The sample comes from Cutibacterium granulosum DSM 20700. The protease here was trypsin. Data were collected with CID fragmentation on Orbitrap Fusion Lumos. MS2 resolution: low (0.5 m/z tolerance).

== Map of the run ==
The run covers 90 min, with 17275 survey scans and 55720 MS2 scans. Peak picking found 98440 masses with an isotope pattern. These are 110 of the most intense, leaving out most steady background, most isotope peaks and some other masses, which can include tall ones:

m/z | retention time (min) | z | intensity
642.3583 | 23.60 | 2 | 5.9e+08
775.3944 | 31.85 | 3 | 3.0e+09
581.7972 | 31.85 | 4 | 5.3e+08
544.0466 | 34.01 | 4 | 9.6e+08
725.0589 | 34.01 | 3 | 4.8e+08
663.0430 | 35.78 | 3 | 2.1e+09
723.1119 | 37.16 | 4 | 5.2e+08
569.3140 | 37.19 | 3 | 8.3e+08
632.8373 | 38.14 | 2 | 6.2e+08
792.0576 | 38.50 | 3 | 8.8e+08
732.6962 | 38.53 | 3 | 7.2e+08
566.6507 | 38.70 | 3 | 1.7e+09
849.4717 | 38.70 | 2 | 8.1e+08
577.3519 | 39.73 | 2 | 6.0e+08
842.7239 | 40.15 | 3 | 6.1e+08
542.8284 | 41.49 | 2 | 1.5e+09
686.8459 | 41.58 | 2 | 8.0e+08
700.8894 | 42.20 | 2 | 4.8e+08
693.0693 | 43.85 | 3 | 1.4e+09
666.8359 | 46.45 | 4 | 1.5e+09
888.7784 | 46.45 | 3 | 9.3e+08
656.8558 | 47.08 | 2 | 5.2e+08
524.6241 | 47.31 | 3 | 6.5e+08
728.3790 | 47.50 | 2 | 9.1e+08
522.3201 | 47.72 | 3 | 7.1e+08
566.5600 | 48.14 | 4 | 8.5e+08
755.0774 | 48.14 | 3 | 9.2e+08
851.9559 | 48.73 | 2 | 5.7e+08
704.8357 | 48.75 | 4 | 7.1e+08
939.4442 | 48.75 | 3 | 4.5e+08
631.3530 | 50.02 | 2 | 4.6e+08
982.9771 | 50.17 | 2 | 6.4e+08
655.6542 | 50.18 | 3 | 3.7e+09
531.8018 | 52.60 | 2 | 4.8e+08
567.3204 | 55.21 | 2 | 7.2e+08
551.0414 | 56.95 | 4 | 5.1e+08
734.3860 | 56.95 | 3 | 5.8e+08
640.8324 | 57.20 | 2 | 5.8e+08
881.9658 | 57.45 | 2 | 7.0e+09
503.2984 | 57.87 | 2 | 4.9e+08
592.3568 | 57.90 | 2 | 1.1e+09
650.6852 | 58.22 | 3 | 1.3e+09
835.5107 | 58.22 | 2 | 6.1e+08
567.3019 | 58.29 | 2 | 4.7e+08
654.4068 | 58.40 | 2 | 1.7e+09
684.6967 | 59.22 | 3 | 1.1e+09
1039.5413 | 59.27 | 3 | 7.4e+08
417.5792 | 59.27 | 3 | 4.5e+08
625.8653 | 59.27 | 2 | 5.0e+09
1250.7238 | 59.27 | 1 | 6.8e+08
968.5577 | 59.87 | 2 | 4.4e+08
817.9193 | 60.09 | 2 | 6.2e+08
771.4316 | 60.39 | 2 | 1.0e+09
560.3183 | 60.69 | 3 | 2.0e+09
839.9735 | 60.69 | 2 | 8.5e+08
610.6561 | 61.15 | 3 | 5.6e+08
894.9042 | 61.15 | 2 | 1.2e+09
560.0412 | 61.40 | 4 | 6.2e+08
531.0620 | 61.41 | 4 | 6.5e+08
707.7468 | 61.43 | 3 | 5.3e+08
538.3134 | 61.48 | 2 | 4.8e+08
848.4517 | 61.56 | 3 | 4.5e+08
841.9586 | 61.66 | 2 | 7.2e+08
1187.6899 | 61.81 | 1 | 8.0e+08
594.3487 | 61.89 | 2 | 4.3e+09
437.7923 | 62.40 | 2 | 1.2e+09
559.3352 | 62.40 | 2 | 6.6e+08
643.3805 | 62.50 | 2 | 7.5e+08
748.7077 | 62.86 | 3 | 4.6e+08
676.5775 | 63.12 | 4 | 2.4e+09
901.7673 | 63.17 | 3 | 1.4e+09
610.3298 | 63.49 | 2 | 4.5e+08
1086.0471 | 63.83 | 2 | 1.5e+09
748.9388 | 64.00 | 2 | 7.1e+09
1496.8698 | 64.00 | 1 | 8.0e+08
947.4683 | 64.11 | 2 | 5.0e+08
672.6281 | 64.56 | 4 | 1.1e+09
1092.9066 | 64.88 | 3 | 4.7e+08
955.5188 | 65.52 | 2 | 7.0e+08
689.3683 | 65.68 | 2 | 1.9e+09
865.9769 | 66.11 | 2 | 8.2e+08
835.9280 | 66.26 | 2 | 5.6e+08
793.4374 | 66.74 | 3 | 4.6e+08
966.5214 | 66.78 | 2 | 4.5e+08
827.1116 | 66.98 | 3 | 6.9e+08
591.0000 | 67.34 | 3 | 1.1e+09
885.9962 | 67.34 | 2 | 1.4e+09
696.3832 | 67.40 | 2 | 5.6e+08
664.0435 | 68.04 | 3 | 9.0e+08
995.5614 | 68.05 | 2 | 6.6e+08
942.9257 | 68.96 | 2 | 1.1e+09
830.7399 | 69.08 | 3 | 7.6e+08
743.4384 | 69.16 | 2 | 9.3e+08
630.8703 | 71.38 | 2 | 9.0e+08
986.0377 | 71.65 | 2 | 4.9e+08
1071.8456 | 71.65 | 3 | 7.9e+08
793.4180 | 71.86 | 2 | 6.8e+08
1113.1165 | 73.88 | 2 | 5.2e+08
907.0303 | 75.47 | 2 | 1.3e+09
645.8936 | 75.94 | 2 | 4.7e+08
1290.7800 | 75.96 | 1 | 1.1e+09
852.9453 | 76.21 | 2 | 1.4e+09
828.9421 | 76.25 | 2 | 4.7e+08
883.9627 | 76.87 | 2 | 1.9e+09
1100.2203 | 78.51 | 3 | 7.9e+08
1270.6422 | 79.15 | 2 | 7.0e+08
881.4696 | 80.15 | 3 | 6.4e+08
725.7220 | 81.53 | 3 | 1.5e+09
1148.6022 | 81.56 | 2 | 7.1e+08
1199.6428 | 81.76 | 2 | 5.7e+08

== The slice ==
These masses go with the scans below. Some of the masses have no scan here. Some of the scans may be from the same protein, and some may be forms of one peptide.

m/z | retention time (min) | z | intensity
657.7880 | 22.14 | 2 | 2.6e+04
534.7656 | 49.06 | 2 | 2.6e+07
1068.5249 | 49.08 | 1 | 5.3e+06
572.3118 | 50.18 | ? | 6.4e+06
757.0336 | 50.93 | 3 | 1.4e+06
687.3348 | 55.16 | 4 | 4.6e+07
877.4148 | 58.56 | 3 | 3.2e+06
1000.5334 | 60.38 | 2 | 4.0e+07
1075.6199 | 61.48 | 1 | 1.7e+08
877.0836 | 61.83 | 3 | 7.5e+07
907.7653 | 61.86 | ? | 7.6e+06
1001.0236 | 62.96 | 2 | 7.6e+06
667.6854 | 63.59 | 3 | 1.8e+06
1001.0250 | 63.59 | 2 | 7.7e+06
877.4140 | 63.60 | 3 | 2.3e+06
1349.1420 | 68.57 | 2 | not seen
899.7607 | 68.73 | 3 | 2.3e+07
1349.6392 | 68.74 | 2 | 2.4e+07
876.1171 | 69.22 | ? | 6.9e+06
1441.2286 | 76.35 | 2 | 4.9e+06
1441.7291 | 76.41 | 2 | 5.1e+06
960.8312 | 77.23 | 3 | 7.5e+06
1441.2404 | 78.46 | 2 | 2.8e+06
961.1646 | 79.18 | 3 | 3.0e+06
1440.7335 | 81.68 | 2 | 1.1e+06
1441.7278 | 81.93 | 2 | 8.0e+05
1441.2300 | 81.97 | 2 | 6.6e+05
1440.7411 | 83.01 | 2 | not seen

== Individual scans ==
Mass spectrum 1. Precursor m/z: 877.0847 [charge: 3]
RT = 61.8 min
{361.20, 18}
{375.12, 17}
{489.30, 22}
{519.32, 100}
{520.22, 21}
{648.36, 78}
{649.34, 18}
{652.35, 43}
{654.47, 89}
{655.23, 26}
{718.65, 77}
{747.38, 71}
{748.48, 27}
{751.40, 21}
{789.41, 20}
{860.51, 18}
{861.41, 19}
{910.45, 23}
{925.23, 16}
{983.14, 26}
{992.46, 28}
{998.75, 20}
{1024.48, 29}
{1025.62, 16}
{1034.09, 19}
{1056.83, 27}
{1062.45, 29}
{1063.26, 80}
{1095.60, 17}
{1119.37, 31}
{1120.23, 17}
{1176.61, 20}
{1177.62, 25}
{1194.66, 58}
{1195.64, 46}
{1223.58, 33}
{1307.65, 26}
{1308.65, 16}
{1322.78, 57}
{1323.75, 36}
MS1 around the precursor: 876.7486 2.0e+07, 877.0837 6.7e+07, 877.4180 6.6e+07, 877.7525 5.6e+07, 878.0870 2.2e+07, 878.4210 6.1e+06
Match: SASFIGAFENAVKPADGGYVEPSC[+57.0215]R
Assignment confidence: 99%
Also possible: none
Source protein: CRISPR-associated protein CasC (L860_05625, A0A9X5LUL6)
Matched peaks: {"b5-NH3": 489.30, "y4": 519.32, "y4 13C": 520.22, "y5": 648.36, "y5 13C": 649.34, "y12²⁺": 654.47, "y13²⁺": 718.65, "y6": 747.38, "y6 13C": 748.48, "y16²⁺ or b18²⁺": 860.51, "y7 or b9": 910.45, "y17²⁺": 925.23, "y18²⁺": 998.75, "y9 or b10": 1024.48, "y19²⁺": 1034.09, "y20²⁺": 1062.45, "b11": 1095.60, "y21²⁺": 1119.37, "b12-H2O": 1176.61, "b12-NH3": 1177.62, "b12": 1194.66, "b12 13C": 1195.64, "y12": 1307.65, "y12 13C": 1308.65, "b13": 1322.78, "b13 13C": 1323.75}

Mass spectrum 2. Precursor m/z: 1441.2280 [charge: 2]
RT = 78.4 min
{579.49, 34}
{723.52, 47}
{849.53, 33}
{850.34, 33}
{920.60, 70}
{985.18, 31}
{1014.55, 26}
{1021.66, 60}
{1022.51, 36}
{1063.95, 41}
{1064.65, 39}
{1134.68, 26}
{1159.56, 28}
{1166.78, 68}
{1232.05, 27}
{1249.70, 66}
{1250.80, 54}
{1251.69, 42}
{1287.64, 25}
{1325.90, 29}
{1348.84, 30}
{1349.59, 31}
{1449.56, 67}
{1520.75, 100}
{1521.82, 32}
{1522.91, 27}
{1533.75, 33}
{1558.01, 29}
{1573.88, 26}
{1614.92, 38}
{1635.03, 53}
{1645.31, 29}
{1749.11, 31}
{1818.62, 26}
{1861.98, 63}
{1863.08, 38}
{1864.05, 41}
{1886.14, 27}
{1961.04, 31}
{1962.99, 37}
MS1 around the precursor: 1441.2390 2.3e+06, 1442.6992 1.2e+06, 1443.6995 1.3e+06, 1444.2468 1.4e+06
Match: FATVAVSTLENN[+0.9840]LGDVDLTAQAASAFVR
Assignment confidence: 55%
Also possible: FATVAVSTLEN[+0.9840]NLGDVDLTAQAASAFVR (20%)
Positional isomers that this scan does not fully resolve.
Source protein: CRISPR-associated protein CasC (L860_05625, A0A9X5LUL6), if the peptide is right
Matched peaks for the leading candidate: {"y5": 579.49, "y8": 849.53, "y9": 920.60, "y10": 1021.66, "y10 13C": 1022.51, "y11": 1134.68, "y12": 1249.70, "y12 13C": 1250.80, "y13": 1348.84, "y15": 1520.75, "y15 13C": 1521.82, "b15": 1533.75, "b16-H2O": 1614.92, "y17": 1749.11}

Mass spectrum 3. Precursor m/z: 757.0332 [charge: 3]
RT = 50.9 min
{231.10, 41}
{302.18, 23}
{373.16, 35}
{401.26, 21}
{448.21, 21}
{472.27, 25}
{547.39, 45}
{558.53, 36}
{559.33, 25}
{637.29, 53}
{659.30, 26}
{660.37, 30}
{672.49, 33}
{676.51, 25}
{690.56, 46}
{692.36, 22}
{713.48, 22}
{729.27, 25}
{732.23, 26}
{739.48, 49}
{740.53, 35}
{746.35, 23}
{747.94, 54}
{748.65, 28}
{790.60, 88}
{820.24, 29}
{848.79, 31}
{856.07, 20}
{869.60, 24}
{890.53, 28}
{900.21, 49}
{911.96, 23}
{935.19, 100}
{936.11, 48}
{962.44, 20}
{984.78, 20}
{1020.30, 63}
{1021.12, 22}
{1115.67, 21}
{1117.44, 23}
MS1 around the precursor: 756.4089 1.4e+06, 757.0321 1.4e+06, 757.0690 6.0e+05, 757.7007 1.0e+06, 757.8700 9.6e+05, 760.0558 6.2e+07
Match: TEAVASMGTEM[+15.9949]RVDDLVSSVR
Assignment confidence: 98%
Also possible: none
Source protein: CRISPR-associated protein CasC (L860_05625, A0A9X5LUL6)
Matched peaks: {"b2": 231.10, "b3": 302.18, "b4": 401.26, "y4": 448.21, "b5": 472.27, "y5": 547.39, "y6": 660.37, "b13²⁺ or b7": 690.56, "b8-H2O": 729.27, "b14²⁺": 747.94, "y14²⁺": 790.60, "y15²⁺": 856.07, "y8": 890.53, "y17²⁺": 935.19, "y18²⁺": 984.78, "y19²⁺": 1020.30}

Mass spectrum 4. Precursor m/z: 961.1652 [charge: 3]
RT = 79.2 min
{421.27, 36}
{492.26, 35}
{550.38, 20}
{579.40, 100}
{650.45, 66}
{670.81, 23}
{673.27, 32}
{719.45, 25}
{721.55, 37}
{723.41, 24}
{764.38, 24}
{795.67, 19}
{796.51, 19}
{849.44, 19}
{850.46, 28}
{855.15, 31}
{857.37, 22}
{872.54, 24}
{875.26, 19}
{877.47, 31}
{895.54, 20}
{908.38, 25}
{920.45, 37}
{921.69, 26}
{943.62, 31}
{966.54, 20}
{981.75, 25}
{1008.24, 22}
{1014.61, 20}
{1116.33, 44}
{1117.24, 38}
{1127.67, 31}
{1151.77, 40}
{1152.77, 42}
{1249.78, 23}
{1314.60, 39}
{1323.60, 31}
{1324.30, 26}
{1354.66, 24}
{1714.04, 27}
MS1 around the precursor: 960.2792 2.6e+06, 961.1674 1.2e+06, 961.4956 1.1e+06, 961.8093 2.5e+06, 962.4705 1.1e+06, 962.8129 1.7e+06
Match: FATVAVSTLENNLGDVDLTAQAASAFVR at M+1
Assignment confidence: 70%
Also possible: FATVAVSTLENN[+0.9840]LGDVDLTAQAASAFVR (10%); FATVAVSTLEN[+0.9840]NLGDVDLTAQAASAFVR (5%)
A deamidated peptide is hard to tell from a heavier isotope of the unmodified one.
Source protein: CRISPR-associated protein CasC (L860_05625, A0A9X5LUL6)
Matched peaks for the leading candidate: {"y3": 421.27, "y4": 492.26, "y5": 579.40, "y6": 650.45, "y7": 721.55, "y14-H2O²⁺": 723.41, "y8": 849.44, "b9-H2O": 872.54, "y9": 920.45, "b22²⁺": 1116.33, "b23²⁺": 1151.77, "y12": 1249.78}

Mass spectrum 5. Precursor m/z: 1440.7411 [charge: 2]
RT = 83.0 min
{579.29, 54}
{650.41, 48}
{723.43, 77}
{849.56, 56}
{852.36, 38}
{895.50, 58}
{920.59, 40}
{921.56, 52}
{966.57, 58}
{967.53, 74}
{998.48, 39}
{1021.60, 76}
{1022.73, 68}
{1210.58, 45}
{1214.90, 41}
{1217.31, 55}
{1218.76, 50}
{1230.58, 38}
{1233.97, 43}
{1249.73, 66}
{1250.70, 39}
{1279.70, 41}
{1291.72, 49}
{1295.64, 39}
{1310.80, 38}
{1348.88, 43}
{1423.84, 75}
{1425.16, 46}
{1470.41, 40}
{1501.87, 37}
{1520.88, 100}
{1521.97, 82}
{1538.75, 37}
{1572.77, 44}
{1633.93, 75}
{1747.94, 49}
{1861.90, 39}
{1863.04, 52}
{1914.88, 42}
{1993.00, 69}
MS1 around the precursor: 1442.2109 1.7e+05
Match: FATVAVSTLENNLGDVDLTAQAASAFVR
Assignment confidence: 90%
Also possible: none
Source protein: CRISPR-associated protein CasC (L860_05625, A0A9X5LUL6)
Matched peaks: {"y5": 579.29, "y6": 650.41, "y8": 849.56, "y9": 920.59, "y10": 1021.60, "y12": 1249.73, "y12 13C": 1250.70, "y13": 1348.88, "y15": 1520.88, "y15 13C": 1521.97, "y16": 1633.93, "y17": 1747.94, "y18": 1861.90, "y18 13C": 1863.04}

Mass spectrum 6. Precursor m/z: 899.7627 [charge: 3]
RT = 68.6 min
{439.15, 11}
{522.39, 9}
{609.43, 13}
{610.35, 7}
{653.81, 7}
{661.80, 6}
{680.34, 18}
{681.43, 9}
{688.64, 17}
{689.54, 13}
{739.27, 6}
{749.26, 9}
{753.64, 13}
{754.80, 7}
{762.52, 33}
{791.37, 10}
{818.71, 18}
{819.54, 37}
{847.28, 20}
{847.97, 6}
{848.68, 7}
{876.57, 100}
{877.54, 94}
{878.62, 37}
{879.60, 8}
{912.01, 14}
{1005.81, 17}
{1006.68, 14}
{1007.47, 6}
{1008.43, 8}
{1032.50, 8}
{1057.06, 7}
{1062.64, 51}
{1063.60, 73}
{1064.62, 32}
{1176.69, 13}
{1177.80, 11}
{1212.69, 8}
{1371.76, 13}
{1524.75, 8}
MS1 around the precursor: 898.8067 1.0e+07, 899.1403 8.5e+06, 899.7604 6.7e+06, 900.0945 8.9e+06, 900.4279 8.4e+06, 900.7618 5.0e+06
Match: ALSDYAHEC[+57.0215]EQAFLGEPVASFVTR
Assignment confidence: 90%
Also possible: none
Source protein: CRISPR-associated protein CasC (L860_05625, A0A9X5LUL6)
Matched peaks: {"y8²⁺": 439.15, "y4": 522.39, "y5": 609.43, "y12²⁺": 661.80, "y6": 680.34, "y6 13C": 681.43, "b12²⁺ or y13-H2O²⁺": 688.64, "b14²⁺": 818.71, "b15²⁺": 847.28, "y8": 876.57, "y9": 1005.81, "y10": 1062.64, "b10": 1176.69, "b10 13C": 1177.80}

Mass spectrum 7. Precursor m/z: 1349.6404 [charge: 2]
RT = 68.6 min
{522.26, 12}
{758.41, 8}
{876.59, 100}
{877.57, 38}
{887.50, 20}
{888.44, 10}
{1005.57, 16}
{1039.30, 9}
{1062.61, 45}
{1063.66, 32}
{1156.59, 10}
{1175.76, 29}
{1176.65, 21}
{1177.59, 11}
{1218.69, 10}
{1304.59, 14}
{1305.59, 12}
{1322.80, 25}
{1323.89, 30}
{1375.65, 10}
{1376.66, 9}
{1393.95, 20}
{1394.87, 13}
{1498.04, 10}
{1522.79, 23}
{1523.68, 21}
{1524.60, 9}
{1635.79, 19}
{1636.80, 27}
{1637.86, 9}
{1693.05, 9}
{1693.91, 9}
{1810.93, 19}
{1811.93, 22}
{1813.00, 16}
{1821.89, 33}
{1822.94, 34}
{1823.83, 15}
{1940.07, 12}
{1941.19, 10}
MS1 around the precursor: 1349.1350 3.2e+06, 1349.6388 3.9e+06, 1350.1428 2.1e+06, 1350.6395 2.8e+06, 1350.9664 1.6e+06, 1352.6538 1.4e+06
Match: ALSDYAHEC[+57.0215]EQAFLGEPVASFVTR at M+1
Assignment confidence: 80%
Also possible: ALSDYAHEC[+57.0215]EQ[+0.9840]AFLGEPVASFVTR (10%)
A deamidated peptide is hard to tell from a heavier isotope of the unmodified one.
Source protein: CRISPR-associated protein CasC (L860_05625, A0A9X5LUL6)
Matched peaks for the leading candidate: {"y4 or a5": 522.26, "b7": 758.41, "y8": 876.59, "y8 13C": 877.57, "b8": 887.50, "b8 13C": 888.44, "y9": 1005.57, "y18²⁺": 1039.30, "y10": 1062.61, "y10 13C": 1063.66, "y11": 1175.76, "b11": 1304.59, "b11 13C": 1305.59, "y12": 1322.80, "b12": 1375.65, "b12 13C": 1376.66, "y13": 1393.95, "y13 13C": 1394.87, "b13": 1522.79, "b13 13C": 1523.68, "b14": 1635.79, "y16": 1810.93, "y16 13C": 1811.93, "b16": 1821.89, "b16 13C": 1822.94, "y17": 1940.07, "y17 13C": 1941.19}

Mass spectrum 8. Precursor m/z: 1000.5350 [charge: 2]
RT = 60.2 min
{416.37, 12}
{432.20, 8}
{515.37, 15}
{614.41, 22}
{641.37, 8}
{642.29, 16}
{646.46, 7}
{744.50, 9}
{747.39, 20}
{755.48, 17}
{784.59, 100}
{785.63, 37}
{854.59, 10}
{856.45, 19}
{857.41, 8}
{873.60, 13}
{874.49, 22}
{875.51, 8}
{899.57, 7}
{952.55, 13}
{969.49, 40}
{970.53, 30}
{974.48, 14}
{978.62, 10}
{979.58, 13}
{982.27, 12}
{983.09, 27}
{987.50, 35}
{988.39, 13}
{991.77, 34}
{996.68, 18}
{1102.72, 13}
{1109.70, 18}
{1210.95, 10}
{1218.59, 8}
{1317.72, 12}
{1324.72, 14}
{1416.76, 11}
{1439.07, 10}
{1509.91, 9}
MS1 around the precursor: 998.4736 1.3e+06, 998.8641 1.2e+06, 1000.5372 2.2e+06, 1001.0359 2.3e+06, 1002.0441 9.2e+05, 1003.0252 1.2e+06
Match: QNTFANNTIPDAVVVQIR
Assignment confidence: 99%
Also possible: none
Source protein: CRISPR-associated protein CasC (L860_05625, A0A9X5LUL6)
Matched peaks: {"y3": 416.37, "y4": 515.37, "y5": 614.41, "y14²⁺": 755.48, "y7": 784.59, "y7 13C": 785.63, "b8-NH3": 874.49, "b8-NH3 13C": 875.51, "y8": 899.57, "y9-H2O": 978.62, "y9-NH3": 979.58, "b9-NH3": 987.50, "b9-NH3 13C": 988.39, "precursor-H2O²⁺": 991.77, "y9": 996.68, "y10": 1109.70, "y11": 1210.95, "y12": 1324.72, "y14": 1509.91}

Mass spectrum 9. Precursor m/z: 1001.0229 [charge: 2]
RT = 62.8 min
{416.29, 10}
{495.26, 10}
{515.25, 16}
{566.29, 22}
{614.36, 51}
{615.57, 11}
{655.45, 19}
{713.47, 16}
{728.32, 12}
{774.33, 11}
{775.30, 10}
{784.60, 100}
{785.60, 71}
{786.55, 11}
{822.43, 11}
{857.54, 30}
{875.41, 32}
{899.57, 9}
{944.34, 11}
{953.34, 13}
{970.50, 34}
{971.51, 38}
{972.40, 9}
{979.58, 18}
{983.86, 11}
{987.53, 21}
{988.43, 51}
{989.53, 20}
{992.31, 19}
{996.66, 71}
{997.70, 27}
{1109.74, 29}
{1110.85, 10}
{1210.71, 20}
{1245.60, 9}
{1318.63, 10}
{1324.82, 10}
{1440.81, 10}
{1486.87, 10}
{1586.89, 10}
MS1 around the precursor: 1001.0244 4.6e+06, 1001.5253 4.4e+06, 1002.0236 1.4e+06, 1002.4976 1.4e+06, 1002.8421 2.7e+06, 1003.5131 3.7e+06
Against scan 8, this peptide measures about 0.98 Da heavier. The peaks in common include that scan's y4, y5, y7, y8, y9, y10, y11 and y12.
Match: QN[+0.9840]TFANNTIPDAVVVQIR
Assignment confidence: 50%
Also possible: QNTFAN[+0.9840]NTIPDAVVVQIR (30%); QNTFANN[+0.9840]TIPDAVVVQIR (5%); Q[+0.9840]NTFANNTIPDAVVVQIR (5%)
Positional isomers that this scan does not fully resolve.
Source protein: CRISPR-associated protein CasC (L860_05625, A0A9X5LUL6)
Matched peaks for the leading candidate: {"y3": 416.29, "y4": 515.25, "y5": 614.36, "y6": 713.47, "b7-NH3": 774.33, "y7": 784.60, "b8-NH3": 875.41, "y8": 899.57, "y9-NH3": 979.58, "b9-H2O": 987.53, "b9-NH3": 988.43, "b9-NH3 13C": 989.53, "precursor-H2O²⁺": 992.31, "y9": 996.66, "y9 13C": 997.70, "y10": 1109.74, "y10 13C": 1110.85, "y11": 1210.71, "y12": 1324.82, "b14": 1486.87}

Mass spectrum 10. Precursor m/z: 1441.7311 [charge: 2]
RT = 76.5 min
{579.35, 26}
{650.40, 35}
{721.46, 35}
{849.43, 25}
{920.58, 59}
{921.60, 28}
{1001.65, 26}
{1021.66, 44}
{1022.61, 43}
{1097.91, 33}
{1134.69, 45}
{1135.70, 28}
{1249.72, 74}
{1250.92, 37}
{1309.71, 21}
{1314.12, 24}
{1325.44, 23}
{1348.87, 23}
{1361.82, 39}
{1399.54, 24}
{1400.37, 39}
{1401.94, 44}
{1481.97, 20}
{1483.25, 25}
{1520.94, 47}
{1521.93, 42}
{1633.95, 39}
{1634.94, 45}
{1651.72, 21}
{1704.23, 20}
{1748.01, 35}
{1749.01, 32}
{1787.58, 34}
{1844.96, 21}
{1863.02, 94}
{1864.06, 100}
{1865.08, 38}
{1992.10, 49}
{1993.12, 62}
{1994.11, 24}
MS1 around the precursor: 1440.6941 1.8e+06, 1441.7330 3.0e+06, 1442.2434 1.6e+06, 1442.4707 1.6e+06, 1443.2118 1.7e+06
Match: FATVAVSTLENN[+0.9840]LGDVDLTAQAASAFVR at M+1
Assignment confidence: 60%
Also possible: FATVAVSTLEN[+0.9840]NLGDVDLTAQAASAFVR at M+1 (15%)
Source protein: CRISPR-associated protein CasC (L860_05625, A0A9X5LUL6), if the peptide is right
Matched peaks for the leading candidate: {"y5": 579.35, "y6": 650.40, "y7": 721.46, "y8": 849.43, "y9": 920.58, "y9 13C": 921.60, "b10-H2O": 1001.65, "y10": 1021.66, "y11": 1134.69, "y11 13C": 1135.70, "y12": 1249.72, "y13": 1348.87, "b13": 1361.82, "y15": 1520.94, "y15 13C": 1521.93, "y16": 1633.95, "y16 13C": 1634.94, "b17": 1748.01, "y17": 1749.01, "y18-H2O": 1844.96, "y18": 1863.02, "y18 13C": 1864.06, "y19": 1992.10, "y19 13C": 1993.12}

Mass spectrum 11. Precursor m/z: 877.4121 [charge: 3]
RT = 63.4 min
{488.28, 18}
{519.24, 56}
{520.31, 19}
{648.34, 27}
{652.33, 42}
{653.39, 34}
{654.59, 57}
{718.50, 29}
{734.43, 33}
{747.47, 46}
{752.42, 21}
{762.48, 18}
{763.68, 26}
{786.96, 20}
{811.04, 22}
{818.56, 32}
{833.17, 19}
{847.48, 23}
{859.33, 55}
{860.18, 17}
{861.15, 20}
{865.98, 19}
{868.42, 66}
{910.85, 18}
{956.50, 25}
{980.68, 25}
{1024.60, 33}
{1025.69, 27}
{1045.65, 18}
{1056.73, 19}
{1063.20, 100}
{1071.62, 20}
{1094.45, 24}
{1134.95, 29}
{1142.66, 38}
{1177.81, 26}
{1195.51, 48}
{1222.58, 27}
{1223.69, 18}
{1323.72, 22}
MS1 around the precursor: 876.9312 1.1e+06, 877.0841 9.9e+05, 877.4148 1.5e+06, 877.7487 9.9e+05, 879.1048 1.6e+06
Relative to scan 1, this peptide measures about 0.98 Da heavier. Shared peaks include scan 1's y4, y5, y6, y12²⁺ and y13²⁺.
Match: SASFIGAFEN[+0.9840]AVKPADGGYVEPSC[+57.0215]R
Assignment confidence: 75%
Also possible: none
Source protein: CRISPR-associated protein CasC (L860_05625, A0A9X5LUL6), if the peptide is right
Matched peaks: {"b5-H2O": 488.28, "y4": 519.24, "y4 13C": 520.31, "y5": 648.34, "y12²⁺": 654.59, "y13²⁺": 718.50, "y6": 747.47, "y16²⁺ or b18²⁺": 861.15, "y9": 1024.60, "y9 13C": 1025.69, "b21²⁺": 1056.73, "y20²⁺": 1063.20, "b12": 1195.51, "b13": 1323.72}

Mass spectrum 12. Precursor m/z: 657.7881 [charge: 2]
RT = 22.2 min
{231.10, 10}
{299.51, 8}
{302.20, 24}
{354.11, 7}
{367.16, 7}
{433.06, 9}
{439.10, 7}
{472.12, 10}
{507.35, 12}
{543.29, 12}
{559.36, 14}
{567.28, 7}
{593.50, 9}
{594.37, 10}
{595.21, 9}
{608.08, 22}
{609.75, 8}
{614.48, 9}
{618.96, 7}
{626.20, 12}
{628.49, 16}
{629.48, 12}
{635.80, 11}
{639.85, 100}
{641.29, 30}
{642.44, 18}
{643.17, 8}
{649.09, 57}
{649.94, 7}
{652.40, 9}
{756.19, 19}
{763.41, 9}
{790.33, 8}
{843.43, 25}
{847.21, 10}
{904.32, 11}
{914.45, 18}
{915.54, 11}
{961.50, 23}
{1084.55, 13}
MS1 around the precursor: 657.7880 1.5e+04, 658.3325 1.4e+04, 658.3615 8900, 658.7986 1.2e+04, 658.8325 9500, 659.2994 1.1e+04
Relative to scan 3, this peptide measures about 954.52 Da lighter. Recurring here: scan 3's b2 and b3. Shifted by that mass, divided by the ion's charge: that scan's y18²⁺ to 507.35 (y9²⁺ here).
Match: TEAVASM[+15.9949]GTEM[+15.9949]R
Assignment confidence: 99%
Also possible: none
Source protein: CRISPR-associated protein CasC (L860_05625, A0A9X5LUL6)
Matched peaks: {"b2": 231.10, "b3": 302.20, "y9²⁺": 507.35, "b6": 559.36, "precursor-H2O²⁺": 649.09, "b8": 763.41, "y7": 843.43, "y8": 914.45, "y8 13C": 915.54, "y10": 1084.55}

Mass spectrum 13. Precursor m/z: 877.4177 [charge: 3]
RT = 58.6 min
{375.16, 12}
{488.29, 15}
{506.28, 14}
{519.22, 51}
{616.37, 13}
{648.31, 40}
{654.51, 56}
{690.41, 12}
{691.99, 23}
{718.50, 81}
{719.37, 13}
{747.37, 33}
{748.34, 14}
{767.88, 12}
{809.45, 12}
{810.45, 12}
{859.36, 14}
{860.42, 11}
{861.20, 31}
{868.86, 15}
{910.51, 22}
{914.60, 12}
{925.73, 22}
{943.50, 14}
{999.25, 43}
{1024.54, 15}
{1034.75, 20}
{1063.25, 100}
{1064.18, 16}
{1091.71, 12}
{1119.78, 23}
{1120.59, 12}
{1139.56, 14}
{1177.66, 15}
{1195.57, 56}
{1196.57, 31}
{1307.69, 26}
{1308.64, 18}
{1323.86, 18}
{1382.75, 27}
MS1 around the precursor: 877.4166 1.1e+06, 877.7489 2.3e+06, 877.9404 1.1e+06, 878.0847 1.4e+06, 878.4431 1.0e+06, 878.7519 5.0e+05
Relative to scan 1, the neutral mass is about 1.00 Da heavier. Shared peaks include that scan's y5, y6, y12, y12²⁺, y13²⁺, y17²⁺, y18²⁺ and y21²⁺.
Match: SASFIGAFEN[+0.9840]AVKPADGGYVEPSC[+57.0215]R
Assignment confidence: 75%
Also possible: none
Source protein: CRISPR-associated protein CasC (L860_05625, A0A9X5LUL6), if the peptide is right
Matched peaks: {"b4-H2O": 375.16, "b5-H2O": 488.29, "b5": 506.28, "y4": 519.22, "b7-H2O": 616.37, "y5": 648.31, "y12²⁺": 654.51, "y19³⁺": 690.41, "y13²⁺": 718.50, "y6": 747.37, "y6 13C": 748.34, "y14²⁺": 767.88, "b18²⁺ or y16²⁺": 861.20, "b9 or y7": 910.51, "y17²⁺": 925.73, "y18²⁺": 999.25, "y9": 1024.54, "y19²⁺": 1034.75, "y20²⁺": 1063.25, "y21²⁺": 1119.78, "y10": 1139.56, "b12": 1195.57, "b12 13C": 1196.57, "y12": 1307.69, "y12 13C": 1308.64}

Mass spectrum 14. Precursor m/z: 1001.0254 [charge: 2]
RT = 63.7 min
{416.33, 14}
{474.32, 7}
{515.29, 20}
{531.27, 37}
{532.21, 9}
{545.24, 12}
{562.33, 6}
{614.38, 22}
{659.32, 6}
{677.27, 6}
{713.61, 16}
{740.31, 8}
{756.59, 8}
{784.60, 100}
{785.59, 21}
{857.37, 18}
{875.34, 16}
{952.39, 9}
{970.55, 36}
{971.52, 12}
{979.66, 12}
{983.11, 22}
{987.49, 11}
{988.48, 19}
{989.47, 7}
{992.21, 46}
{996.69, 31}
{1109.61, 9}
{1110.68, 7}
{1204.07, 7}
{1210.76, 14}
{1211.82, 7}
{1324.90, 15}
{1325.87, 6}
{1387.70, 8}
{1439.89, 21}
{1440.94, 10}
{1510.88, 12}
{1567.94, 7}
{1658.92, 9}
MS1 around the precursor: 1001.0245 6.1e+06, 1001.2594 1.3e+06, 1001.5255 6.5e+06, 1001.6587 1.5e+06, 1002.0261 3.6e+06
Relative to scan 8, this peptide measures about 0.98 Da heavier. The peaks in common include that scan's y3, y4, y5, y7, y9, y10, y11 and y12.
Match: QNTFAN[+0.9840]NTIPDAVVVQIR
Assignment confidence: 85%
Also possible: QNTFANN[+0.9840]TIPDAVVVQIR (15%)
Positional isomers that this scan does not fully resolve.
Source protein: CRISPR-associated protein CasC (L860_05625, A0A9X5LUL6)
Matched peaks for the leading candidate: {"y3": 416.33, "b4-NH3": 474.32, "y4": 515.29, "b5-NH3": 545.24, "b5": 562.33, "y5": 614.38, "b6-H2O": 659.32, "b6": 677.27, "y6": 713.61, "y7": 784.60, "y7 13C": 785.59, "b8-NH3": 875.34, "y9-NH3": 979.66, "b9-H2O": 987.49, "b9-NH3": 988.48, "b9-NH3 13C": 989.47, "precursor-H2O²⁺": 992.21, "y9": 996.69, "y10": 1109.61, "y10 13C": 1110.68, "y11": 1210.76, "y11 13C": 1211.82, "y12": 1324.90, "y12 13C": 1325.87, "b13": 1387.70, "y13": 1439.89, "y13 13C": 1440.94, "y14": 1510.88, "b15-H2O": 1567.94}

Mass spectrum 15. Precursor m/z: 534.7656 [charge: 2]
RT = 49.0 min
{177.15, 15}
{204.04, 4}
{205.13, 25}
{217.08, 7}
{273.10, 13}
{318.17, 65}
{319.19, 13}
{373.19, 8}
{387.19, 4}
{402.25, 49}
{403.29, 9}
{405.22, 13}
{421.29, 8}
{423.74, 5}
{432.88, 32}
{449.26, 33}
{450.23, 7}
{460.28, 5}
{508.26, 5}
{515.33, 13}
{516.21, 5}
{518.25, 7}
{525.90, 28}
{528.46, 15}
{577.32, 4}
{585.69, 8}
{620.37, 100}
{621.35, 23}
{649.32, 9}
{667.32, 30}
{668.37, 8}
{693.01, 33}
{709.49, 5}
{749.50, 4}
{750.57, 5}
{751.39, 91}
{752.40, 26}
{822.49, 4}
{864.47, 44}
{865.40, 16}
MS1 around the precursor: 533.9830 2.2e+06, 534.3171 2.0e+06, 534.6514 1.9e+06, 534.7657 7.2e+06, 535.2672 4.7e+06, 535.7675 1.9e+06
Match: GFLMSMPTGK
Assignment confidence: 99%
Also possible: none
Source protein: CRISPR-associated protein CasC (L860_05625, A0A9X5LUL6)
Matched peaks: {"a2": 177.15, "y2": 204.04, "b2": 205.13, "b3": 318.17, "y4": 402.25, "y4 13C": 403.29, "a4": 421.29, "y8-H2O²⁺": 423.74, "y8²⁺": 432.88, "b4": 449.26, "b4 13C": 450.23, "a5": 508.26, "y5-H2O": 515.33, "b5-H2O": 518.25, "precursor-H2O²⁺": 525.90, "y6": 620.37, "y6 13C": 621.35, "b6-H2O": 649.32, "b6": 667.32, "b6 13C": 668.37, "y7": 751.39, "y7 13C": 752.40, "y8": 864.47}

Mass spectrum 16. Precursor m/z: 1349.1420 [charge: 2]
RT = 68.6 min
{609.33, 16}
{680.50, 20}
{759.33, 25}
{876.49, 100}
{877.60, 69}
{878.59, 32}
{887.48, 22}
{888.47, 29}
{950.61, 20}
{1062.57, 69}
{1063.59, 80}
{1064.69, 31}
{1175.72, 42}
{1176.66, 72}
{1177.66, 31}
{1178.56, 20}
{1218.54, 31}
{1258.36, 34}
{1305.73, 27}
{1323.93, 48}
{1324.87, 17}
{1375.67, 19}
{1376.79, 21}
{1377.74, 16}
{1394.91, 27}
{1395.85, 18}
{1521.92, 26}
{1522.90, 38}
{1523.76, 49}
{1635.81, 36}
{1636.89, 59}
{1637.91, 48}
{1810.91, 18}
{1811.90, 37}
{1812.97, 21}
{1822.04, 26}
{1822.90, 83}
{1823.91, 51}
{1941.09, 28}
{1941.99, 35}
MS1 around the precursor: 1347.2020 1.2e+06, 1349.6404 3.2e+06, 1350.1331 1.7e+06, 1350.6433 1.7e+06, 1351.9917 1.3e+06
The same neutral mass as scan 6, at another charge and at about the same time. Shared peaks include that scan's b10, y5, y6, y8 and y10.
Match: ALSDYAHEC[+57.0215]EQAFLGEPVASFVTR
Assignment confidence: 90%
Also possible: none
Source protein: CRISPR-associated protein CasC (L860_05625, A0A9X5LUL6)
Matched peaks: {"y5": 609.33, "y6": 680.50, "y8": 876.49, "y8 13C": 877.60, "b8": 887.48, "y10": 1062.57, "y11": 1175.72, "b10": 1176.66, "b10 13C": 1177.66, "y12-NH3": 1305.73, "b12": 1375.67, "y13-NH3": 1376.79, "y13-NH3 13C": 1377.74, "y14": 1521.92, "b13": 1522.90, "b14": 1635.81, "y16": 1810.91, "b16": 1822.04}

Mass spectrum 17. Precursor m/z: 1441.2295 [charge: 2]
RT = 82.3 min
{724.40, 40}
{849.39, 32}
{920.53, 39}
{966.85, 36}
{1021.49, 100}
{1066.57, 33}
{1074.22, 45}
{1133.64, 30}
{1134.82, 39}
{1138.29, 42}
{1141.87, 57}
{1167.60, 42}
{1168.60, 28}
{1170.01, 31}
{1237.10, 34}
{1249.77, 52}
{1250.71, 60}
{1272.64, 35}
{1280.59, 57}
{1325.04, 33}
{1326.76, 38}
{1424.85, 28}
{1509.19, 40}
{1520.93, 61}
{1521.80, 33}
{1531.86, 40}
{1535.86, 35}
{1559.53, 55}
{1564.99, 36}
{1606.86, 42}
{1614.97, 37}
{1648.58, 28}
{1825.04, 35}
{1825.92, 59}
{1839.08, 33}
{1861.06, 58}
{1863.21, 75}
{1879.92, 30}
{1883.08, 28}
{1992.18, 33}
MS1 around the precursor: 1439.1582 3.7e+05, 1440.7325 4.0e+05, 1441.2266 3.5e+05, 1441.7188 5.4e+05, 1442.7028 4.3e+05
Compared with scan 5, the neutral mass is about 0.98 Da heavier. Shared peaks include that scan's y8, y9, y10, y12 and y15.
Match: FATVAVSTLENN[+0.9840]LGDVDLTAQAASAFVR
Assignment confidence: 70%
Also possible: FATVAVSTLEN[+0.9840]NLGDVDLTAQAASAFVR (15%)
Positional isomers that this scan does not fully resolve.
Source protein: CRISPR-associated protein CasC (L860_05625, A0A9X5LUL6)
Matched peaks for the leading candidate: {"y8": 849.39, "y9": 920.53, "y10": 1021.49, "b11": 1133.64, "y11": 1134.82, "y12": 1249.77, "y15": 1520.93, "y15 13C": 1521.80, "b18": 1861.06, "y18": 1863.21, "y19": 1992.18}

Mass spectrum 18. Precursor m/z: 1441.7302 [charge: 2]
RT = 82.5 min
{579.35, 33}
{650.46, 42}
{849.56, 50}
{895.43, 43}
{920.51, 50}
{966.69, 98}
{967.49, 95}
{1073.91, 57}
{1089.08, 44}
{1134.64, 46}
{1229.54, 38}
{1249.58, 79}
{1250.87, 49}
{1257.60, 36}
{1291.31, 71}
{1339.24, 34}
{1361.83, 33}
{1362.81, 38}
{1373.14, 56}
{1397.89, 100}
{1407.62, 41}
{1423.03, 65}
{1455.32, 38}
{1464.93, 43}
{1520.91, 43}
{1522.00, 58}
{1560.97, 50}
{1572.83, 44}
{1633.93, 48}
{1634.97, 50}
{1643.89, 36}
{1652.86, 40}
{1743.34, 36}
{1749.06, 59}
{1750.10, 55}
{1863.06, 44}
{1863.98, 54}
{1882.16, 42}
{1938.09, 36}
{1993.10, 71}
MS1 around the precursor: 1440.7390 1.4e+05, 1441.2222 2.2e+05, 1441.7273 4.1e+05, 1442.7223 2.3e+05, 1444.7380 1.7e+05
Match: FATVAVSTLEN[+0.9840]N[+0.9840]LGDVDLTAQAASAFVR
Assignment confidence: 25%
Also possible: FATVAVSTLENN[+0.9840]LGDVDLTAQAASAFVR at M+1 (5%)
A deamidated peptide is hard to tell from a heavier isotope of the unmodified one.
Source protein: CRISPR-associated protein CasC (L860_05625, A0A9X5LUL6), if the peptide is right
Matched peaks for the leading candidate: {"y5": 579.35, "y6": 650.46, "y8": 849.56, "y9": 920.51, "y11 or b11": 1134.64, "b12 or y12": 1249.58, "b13": 1362.81, "y15": 1520.91, "y16": 1633.93, "y16 13C": 1634.97, "y17": 1749.06, "y17 13C": 1750.10, "y18": 1863.98, "y19": 1993.10}

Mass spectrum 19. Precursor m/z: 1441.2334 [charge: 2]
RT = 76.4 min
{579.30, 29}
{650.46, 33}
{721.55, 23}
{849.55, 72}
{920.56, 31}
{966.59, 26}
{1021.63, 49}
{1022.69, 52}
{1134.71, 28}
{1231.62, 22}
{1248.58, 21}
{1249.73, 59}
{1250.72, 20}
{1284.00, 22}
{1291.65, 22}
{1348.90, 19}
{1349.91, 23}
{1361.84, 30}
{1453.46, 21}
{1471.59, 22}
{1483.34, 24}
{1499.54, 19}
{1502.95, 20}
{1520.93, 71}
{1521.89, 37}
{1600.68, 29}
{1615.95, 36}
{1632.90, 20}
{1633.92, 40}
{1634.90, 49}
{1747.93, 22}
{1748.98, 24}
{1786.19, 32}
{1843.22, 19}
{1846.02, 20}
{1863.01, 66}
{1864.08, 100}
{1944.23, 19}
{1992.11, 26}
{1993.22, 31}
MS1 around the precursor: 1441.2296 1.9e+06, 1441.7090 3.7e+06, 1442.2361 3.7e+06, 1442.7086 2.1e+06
Relative to scan 5, this peptide measures about 0.98 Da heavier. Recurring here: scan 5's y6, y8, y9, y10, y12, y13, y15 and y16.
Match: FATVAVSTLENN[+0.9840]LGDVDLTAQAASAFVR
Assignment confidence: 90%
Also possible: FATVAVSTLEN[+0.9840]NLGDVDLTAQAASAFVR (10%)
Positional isomers that this scan does not fully resolve.
Source protein: CRISPR-associated protein CasC (L860_05625, A0A9X5LUL6)
Matched peaks for the leading candidate: {"y5": 579.30, "y6": 650.46, "y7": 721.55, "y8": 849.55, "y9": 920.56, "y10": 1021.63, "y11": 1134.71, "b12-NH3": 1231.62, "b12": 1248.58, "y12": 1249.73, "y12 13C": 1250.72, "y13": 1348.90, "b13": 1361.84, "y15": 1520.93, "y15 13C": 1521.89, "b16-NH3 or y16-H2O": 1615.95, "b16": 1632.90, "y16": 1633.92, "y16 13C": 1634.90, "b17": 1747.93, "y17": 1748.98, "y18-NH3": 1846.02, "y18": 1863.01, "y19": 1992.11, "y19 13C": 1993.22}

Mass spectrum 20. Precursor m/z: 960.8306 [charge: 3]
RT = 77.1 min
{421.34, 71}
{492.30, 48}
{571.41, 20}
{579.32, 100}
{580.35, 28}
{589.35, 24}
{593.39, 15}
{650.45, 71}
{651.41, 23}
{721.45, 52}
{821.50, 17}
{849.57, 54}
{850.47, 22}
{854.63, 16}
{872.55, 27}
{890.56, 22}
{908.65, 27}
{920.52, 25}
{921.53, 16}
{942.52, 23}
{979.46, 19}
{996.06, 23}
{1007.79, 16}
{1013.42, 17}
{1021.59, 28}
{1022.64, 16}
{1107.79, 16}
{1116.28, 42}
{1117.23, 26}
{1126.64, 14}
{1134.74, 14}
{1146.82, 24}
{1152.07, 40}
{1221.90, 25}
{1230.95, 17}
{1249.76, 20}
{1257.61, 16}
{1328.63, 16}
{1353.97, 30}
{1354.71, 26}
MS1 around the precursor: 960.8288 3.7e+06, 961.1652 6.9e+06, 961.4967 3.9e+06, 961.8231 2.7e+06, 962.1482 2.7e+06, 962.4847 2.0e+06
The same neutral mass as scan 5, at another charge, but 6 min earlier. Recurring here: scan 5's y5, y6, y8, y9, y10 and y12.
Match: FATVAVSTLENNLGDVDLTAQAASAFVR
Assignment confidence: 90%
Also possible: none
Source protein: CRISPR-associated protein CasC (L860_05625, A0A9X5LUL6)
Matched peaks: {"y3": 421.34, "y4": 492.30, "b6-H2O": 571.41, "y5": 579.32, "y5 13C": 580.35, "b6": 589.35, "y6": 650.45, "y6 13C": 651.41, "y7": 721.45, "y8": 849.57, "y8 13C": 850.47, "b9-H2O": 872.55, "b9": 890.56, "y9": 920.52, "y9 13C": 921.53, "y19²⁺": 996.06, "b20-H2O²⁺": 1007.79, "y10": 1021.59, "y10 13C": 1022.64, "b22²⁺": 1116.28, "y11": 1134.74, "y22²⁺": 1146.82, "b23²⁺": 1152.07, "b25-H2O²⁺": 1221.90, "b25²⁺": 1230.95, "y12": 1249.76, "b27²⁺": 1353.97}

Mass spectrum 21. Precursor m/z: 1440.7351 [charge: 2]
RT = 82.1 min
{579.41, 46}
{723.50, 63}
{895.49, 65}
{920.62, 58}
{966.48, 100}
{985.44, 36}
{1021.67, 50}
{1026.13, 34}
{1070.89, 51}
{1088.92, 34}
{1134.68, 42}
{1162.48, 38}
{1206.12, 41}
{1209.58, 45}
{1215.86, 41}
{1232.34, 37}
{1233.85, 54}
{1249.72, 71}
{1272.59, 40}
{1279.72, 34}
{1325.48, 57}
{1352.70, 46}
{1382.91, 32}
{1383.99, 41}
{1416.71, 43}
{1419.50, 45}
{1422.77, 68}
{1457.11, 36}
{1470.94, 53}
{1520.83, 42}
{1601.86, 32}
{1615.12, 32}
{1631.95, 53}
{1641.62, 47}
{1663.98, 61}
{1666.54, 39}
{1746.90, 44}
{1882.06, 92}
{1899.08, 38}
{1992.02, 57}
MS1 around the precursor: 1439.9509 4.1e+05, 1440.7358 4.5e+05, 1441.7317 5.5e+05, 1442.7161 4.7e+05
The same precursor as scan 5. Recurring here: scan 5's y5, y9, y10, y12 and y15.
Match: FATVAVSTLENNLGDVDLTAQAASAFVR
Assignment confidence: 60%
Also possible: none
Source protein: CRISPR-associated protein CasC (L860_05625, A0A9X5LUL6), if the peptide is right
Matched peaks: {"y5": 579.41, "y9": 920.62, "y10": 1021.67, "y11": 1134.68, "y12": 1249.72, "y15": 1520.83, "b16": 1631.95, "b17": 1746.90}

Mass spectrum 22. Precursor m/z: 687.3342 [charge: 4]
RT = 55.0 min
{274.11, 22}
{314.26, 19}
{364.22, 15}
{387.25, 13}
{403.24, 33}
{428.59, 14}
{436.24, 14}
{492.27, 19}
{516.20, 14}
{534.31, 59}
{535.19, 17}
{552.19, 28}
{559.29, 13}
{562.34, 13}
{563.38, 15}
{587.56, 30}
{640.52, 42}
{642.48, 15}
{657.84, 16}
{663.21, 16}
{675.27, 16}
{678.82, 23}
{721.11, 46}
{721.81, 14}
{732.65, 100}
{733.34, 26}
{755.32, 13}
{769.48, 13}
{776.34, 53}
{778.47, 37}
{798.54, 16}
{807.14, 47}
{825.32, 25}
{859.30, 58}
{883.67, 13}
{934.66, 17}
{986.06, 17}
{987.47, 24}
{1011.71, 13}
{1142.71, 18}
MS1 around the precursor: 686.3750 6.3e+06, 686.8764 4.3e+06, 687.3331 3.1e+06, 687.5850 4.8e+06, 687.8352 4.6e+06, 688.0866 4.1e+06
Match: not identified

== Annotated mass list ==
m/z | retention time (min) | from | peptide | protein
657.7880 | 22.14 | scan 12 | TEAVASM[+15.9949]GTEM[+15.9949]R | CRISPR-associated protein CasC (A0A9X5LUL6)
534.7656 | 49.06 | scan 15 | GFLMSMPTGK | CRISPR-associated protein CasC (A0A9X5LUL6)
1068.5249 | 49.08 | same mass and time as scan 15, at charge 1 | GFLMSMPTGK | CRISPR-associated protein CasC (A0A9X5LUL6)
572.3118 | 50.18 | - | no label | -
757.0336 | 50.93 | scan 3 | TEAVASMGTEM[+15.9949]RVDDLVSSVR | CRISPR-associated protein CasC (A0A9X5LUL6)
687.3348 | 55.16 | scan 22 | no label | -
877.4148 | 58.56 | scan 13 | SASFIGAFEN[+0.9840]AVKPADGGYVEPSC[+57.0215]R (uncertain) | CRISPR-associated protein CasC (A0A9X5LUL6), if the peptide is right
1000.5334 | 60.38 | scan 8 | QNTFANNTIPDAVVVQIR | CRISPR-associated protein CasC (A0A9X5LUL6)
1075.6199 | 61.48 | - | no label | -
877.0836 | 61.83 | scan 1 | SASFIGAFENAVKPADGGYVEPSC[+57.0215]R | CRISPR-associated protein CasC (A0A9X5LUL6)
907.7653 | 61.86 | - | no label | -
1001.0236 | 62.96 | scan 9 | QN[+0.9840]TFANNTIPDAVVVQIR (site uncertain) | CRISPR-associated protein CasC (A0A9X5LUL6)
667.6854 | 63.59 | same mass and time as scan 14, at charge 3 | QNTFAN[+0.9840]NTIPDAVVVQIR (site uncertain) | CRISPR-associated protein CasC (A0A9X5LUL6)
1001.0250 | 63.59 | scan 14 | QNTFAN[+0.9840]NTIPDAVVVQIR (site uncertain) | CRISPR-associated protein CasC (A0A9X5LUL6)
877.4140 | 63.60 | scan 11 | SASFIGAFEN[+0.9840]AVKPADGGYVEPSC[+57.0215]R (uncertain) | CRISPR-associated protein CasC (A0A9X5LUL6), if the peptide is right
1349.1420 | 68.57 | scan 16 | ALSDYAHEC[+57.0215]EQAFLGEPVASFVTR | CRISPR-associated protein CasC (A0A9X5LUL6)
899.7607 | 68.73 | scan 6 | ALSDYAHEC[+57.0215]EQAFLGEPVASFVTR | CRISPR-associated protein CasC (A0A9X5LUL6)
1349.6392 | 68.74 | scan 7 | ALSDYAHEC[+57.0215]EQAFLGEPVASFVTR at M+1 (uncertain) | CRISPR-associated protein CasC (A0A9X5LUL6)
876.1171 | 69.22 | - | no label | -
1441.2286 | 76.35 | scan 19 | FATVAVSTLENN[+0.9840]LGDVDLTAQAASAFVR (site uncertain) | CRISPR-associated protein CasC (A0A9X5LUL6)
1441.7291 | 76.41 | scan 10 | FATVAVSTLENN[+0.9840]LGDVDLTAQAASAFVR at M+1 (uncertain) | CRISPR-associated protein CasC (A0A9X5LUL6), if the peptide is right
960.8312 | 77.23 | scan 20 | FATVAVSTLENNLGDVDLTAQAASAFVR | CRISPR-associated protein CasC (A0A9X5LUL6)
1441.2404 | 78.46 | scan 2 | FATVAVSTLENN[+0.9840]LGDVDLTAQAASAFVR (uncertain) | CRISPR-associated protein CasC (A0A9X5LUL6), if the peptide is right
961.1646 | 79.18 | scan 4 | FATVAVSTLENNLGDVDLTAQAASAFVR at M+1 (uncertain) | CRISPR-associated protein CasC (A0A9X5LUL6)
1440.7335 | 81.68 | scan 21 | FATVAVSTLENNLGDVDLTAQAASAFVR (uncertain) | CRISPR-associated protein CasC (A0A9X5LUL6), if the peptide is right
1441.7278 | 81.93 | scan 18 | FATVAVSTLEN[+0.9840]N[+0.9840]LGDVDLTAQAASAFVR (only a guess) | CRISPR-associated protein CasC (A0A9X5LUL6), if the peptide is right
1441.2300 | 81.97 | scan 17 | FATVAVSTLENN[+0.9840]LGDVDLTAQAASAFVR (site uncertain) | CRISPR-associated protein CasC (A0A9X5LUL6)
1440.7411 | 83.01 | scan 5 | FATVAVSTLENNLGDVDLTAQAASAFVR | CRISPR-associated protein CasC (A0A9X5LUL6)

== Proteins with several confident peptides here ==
- Scans 1, 3, 4, 5, 6, 7, 8, 9, 12, 14, 15, 16, 17, 19 and 20: 7 peptides of CRISPR-associated protein CasC (L860_05625, A0A9X5LUL6). These scans cover residues 231-286, 290-338 and 343-363 of its 374 residues. Scans 2, 10, 11, 13, 18 and 21 may belong here too.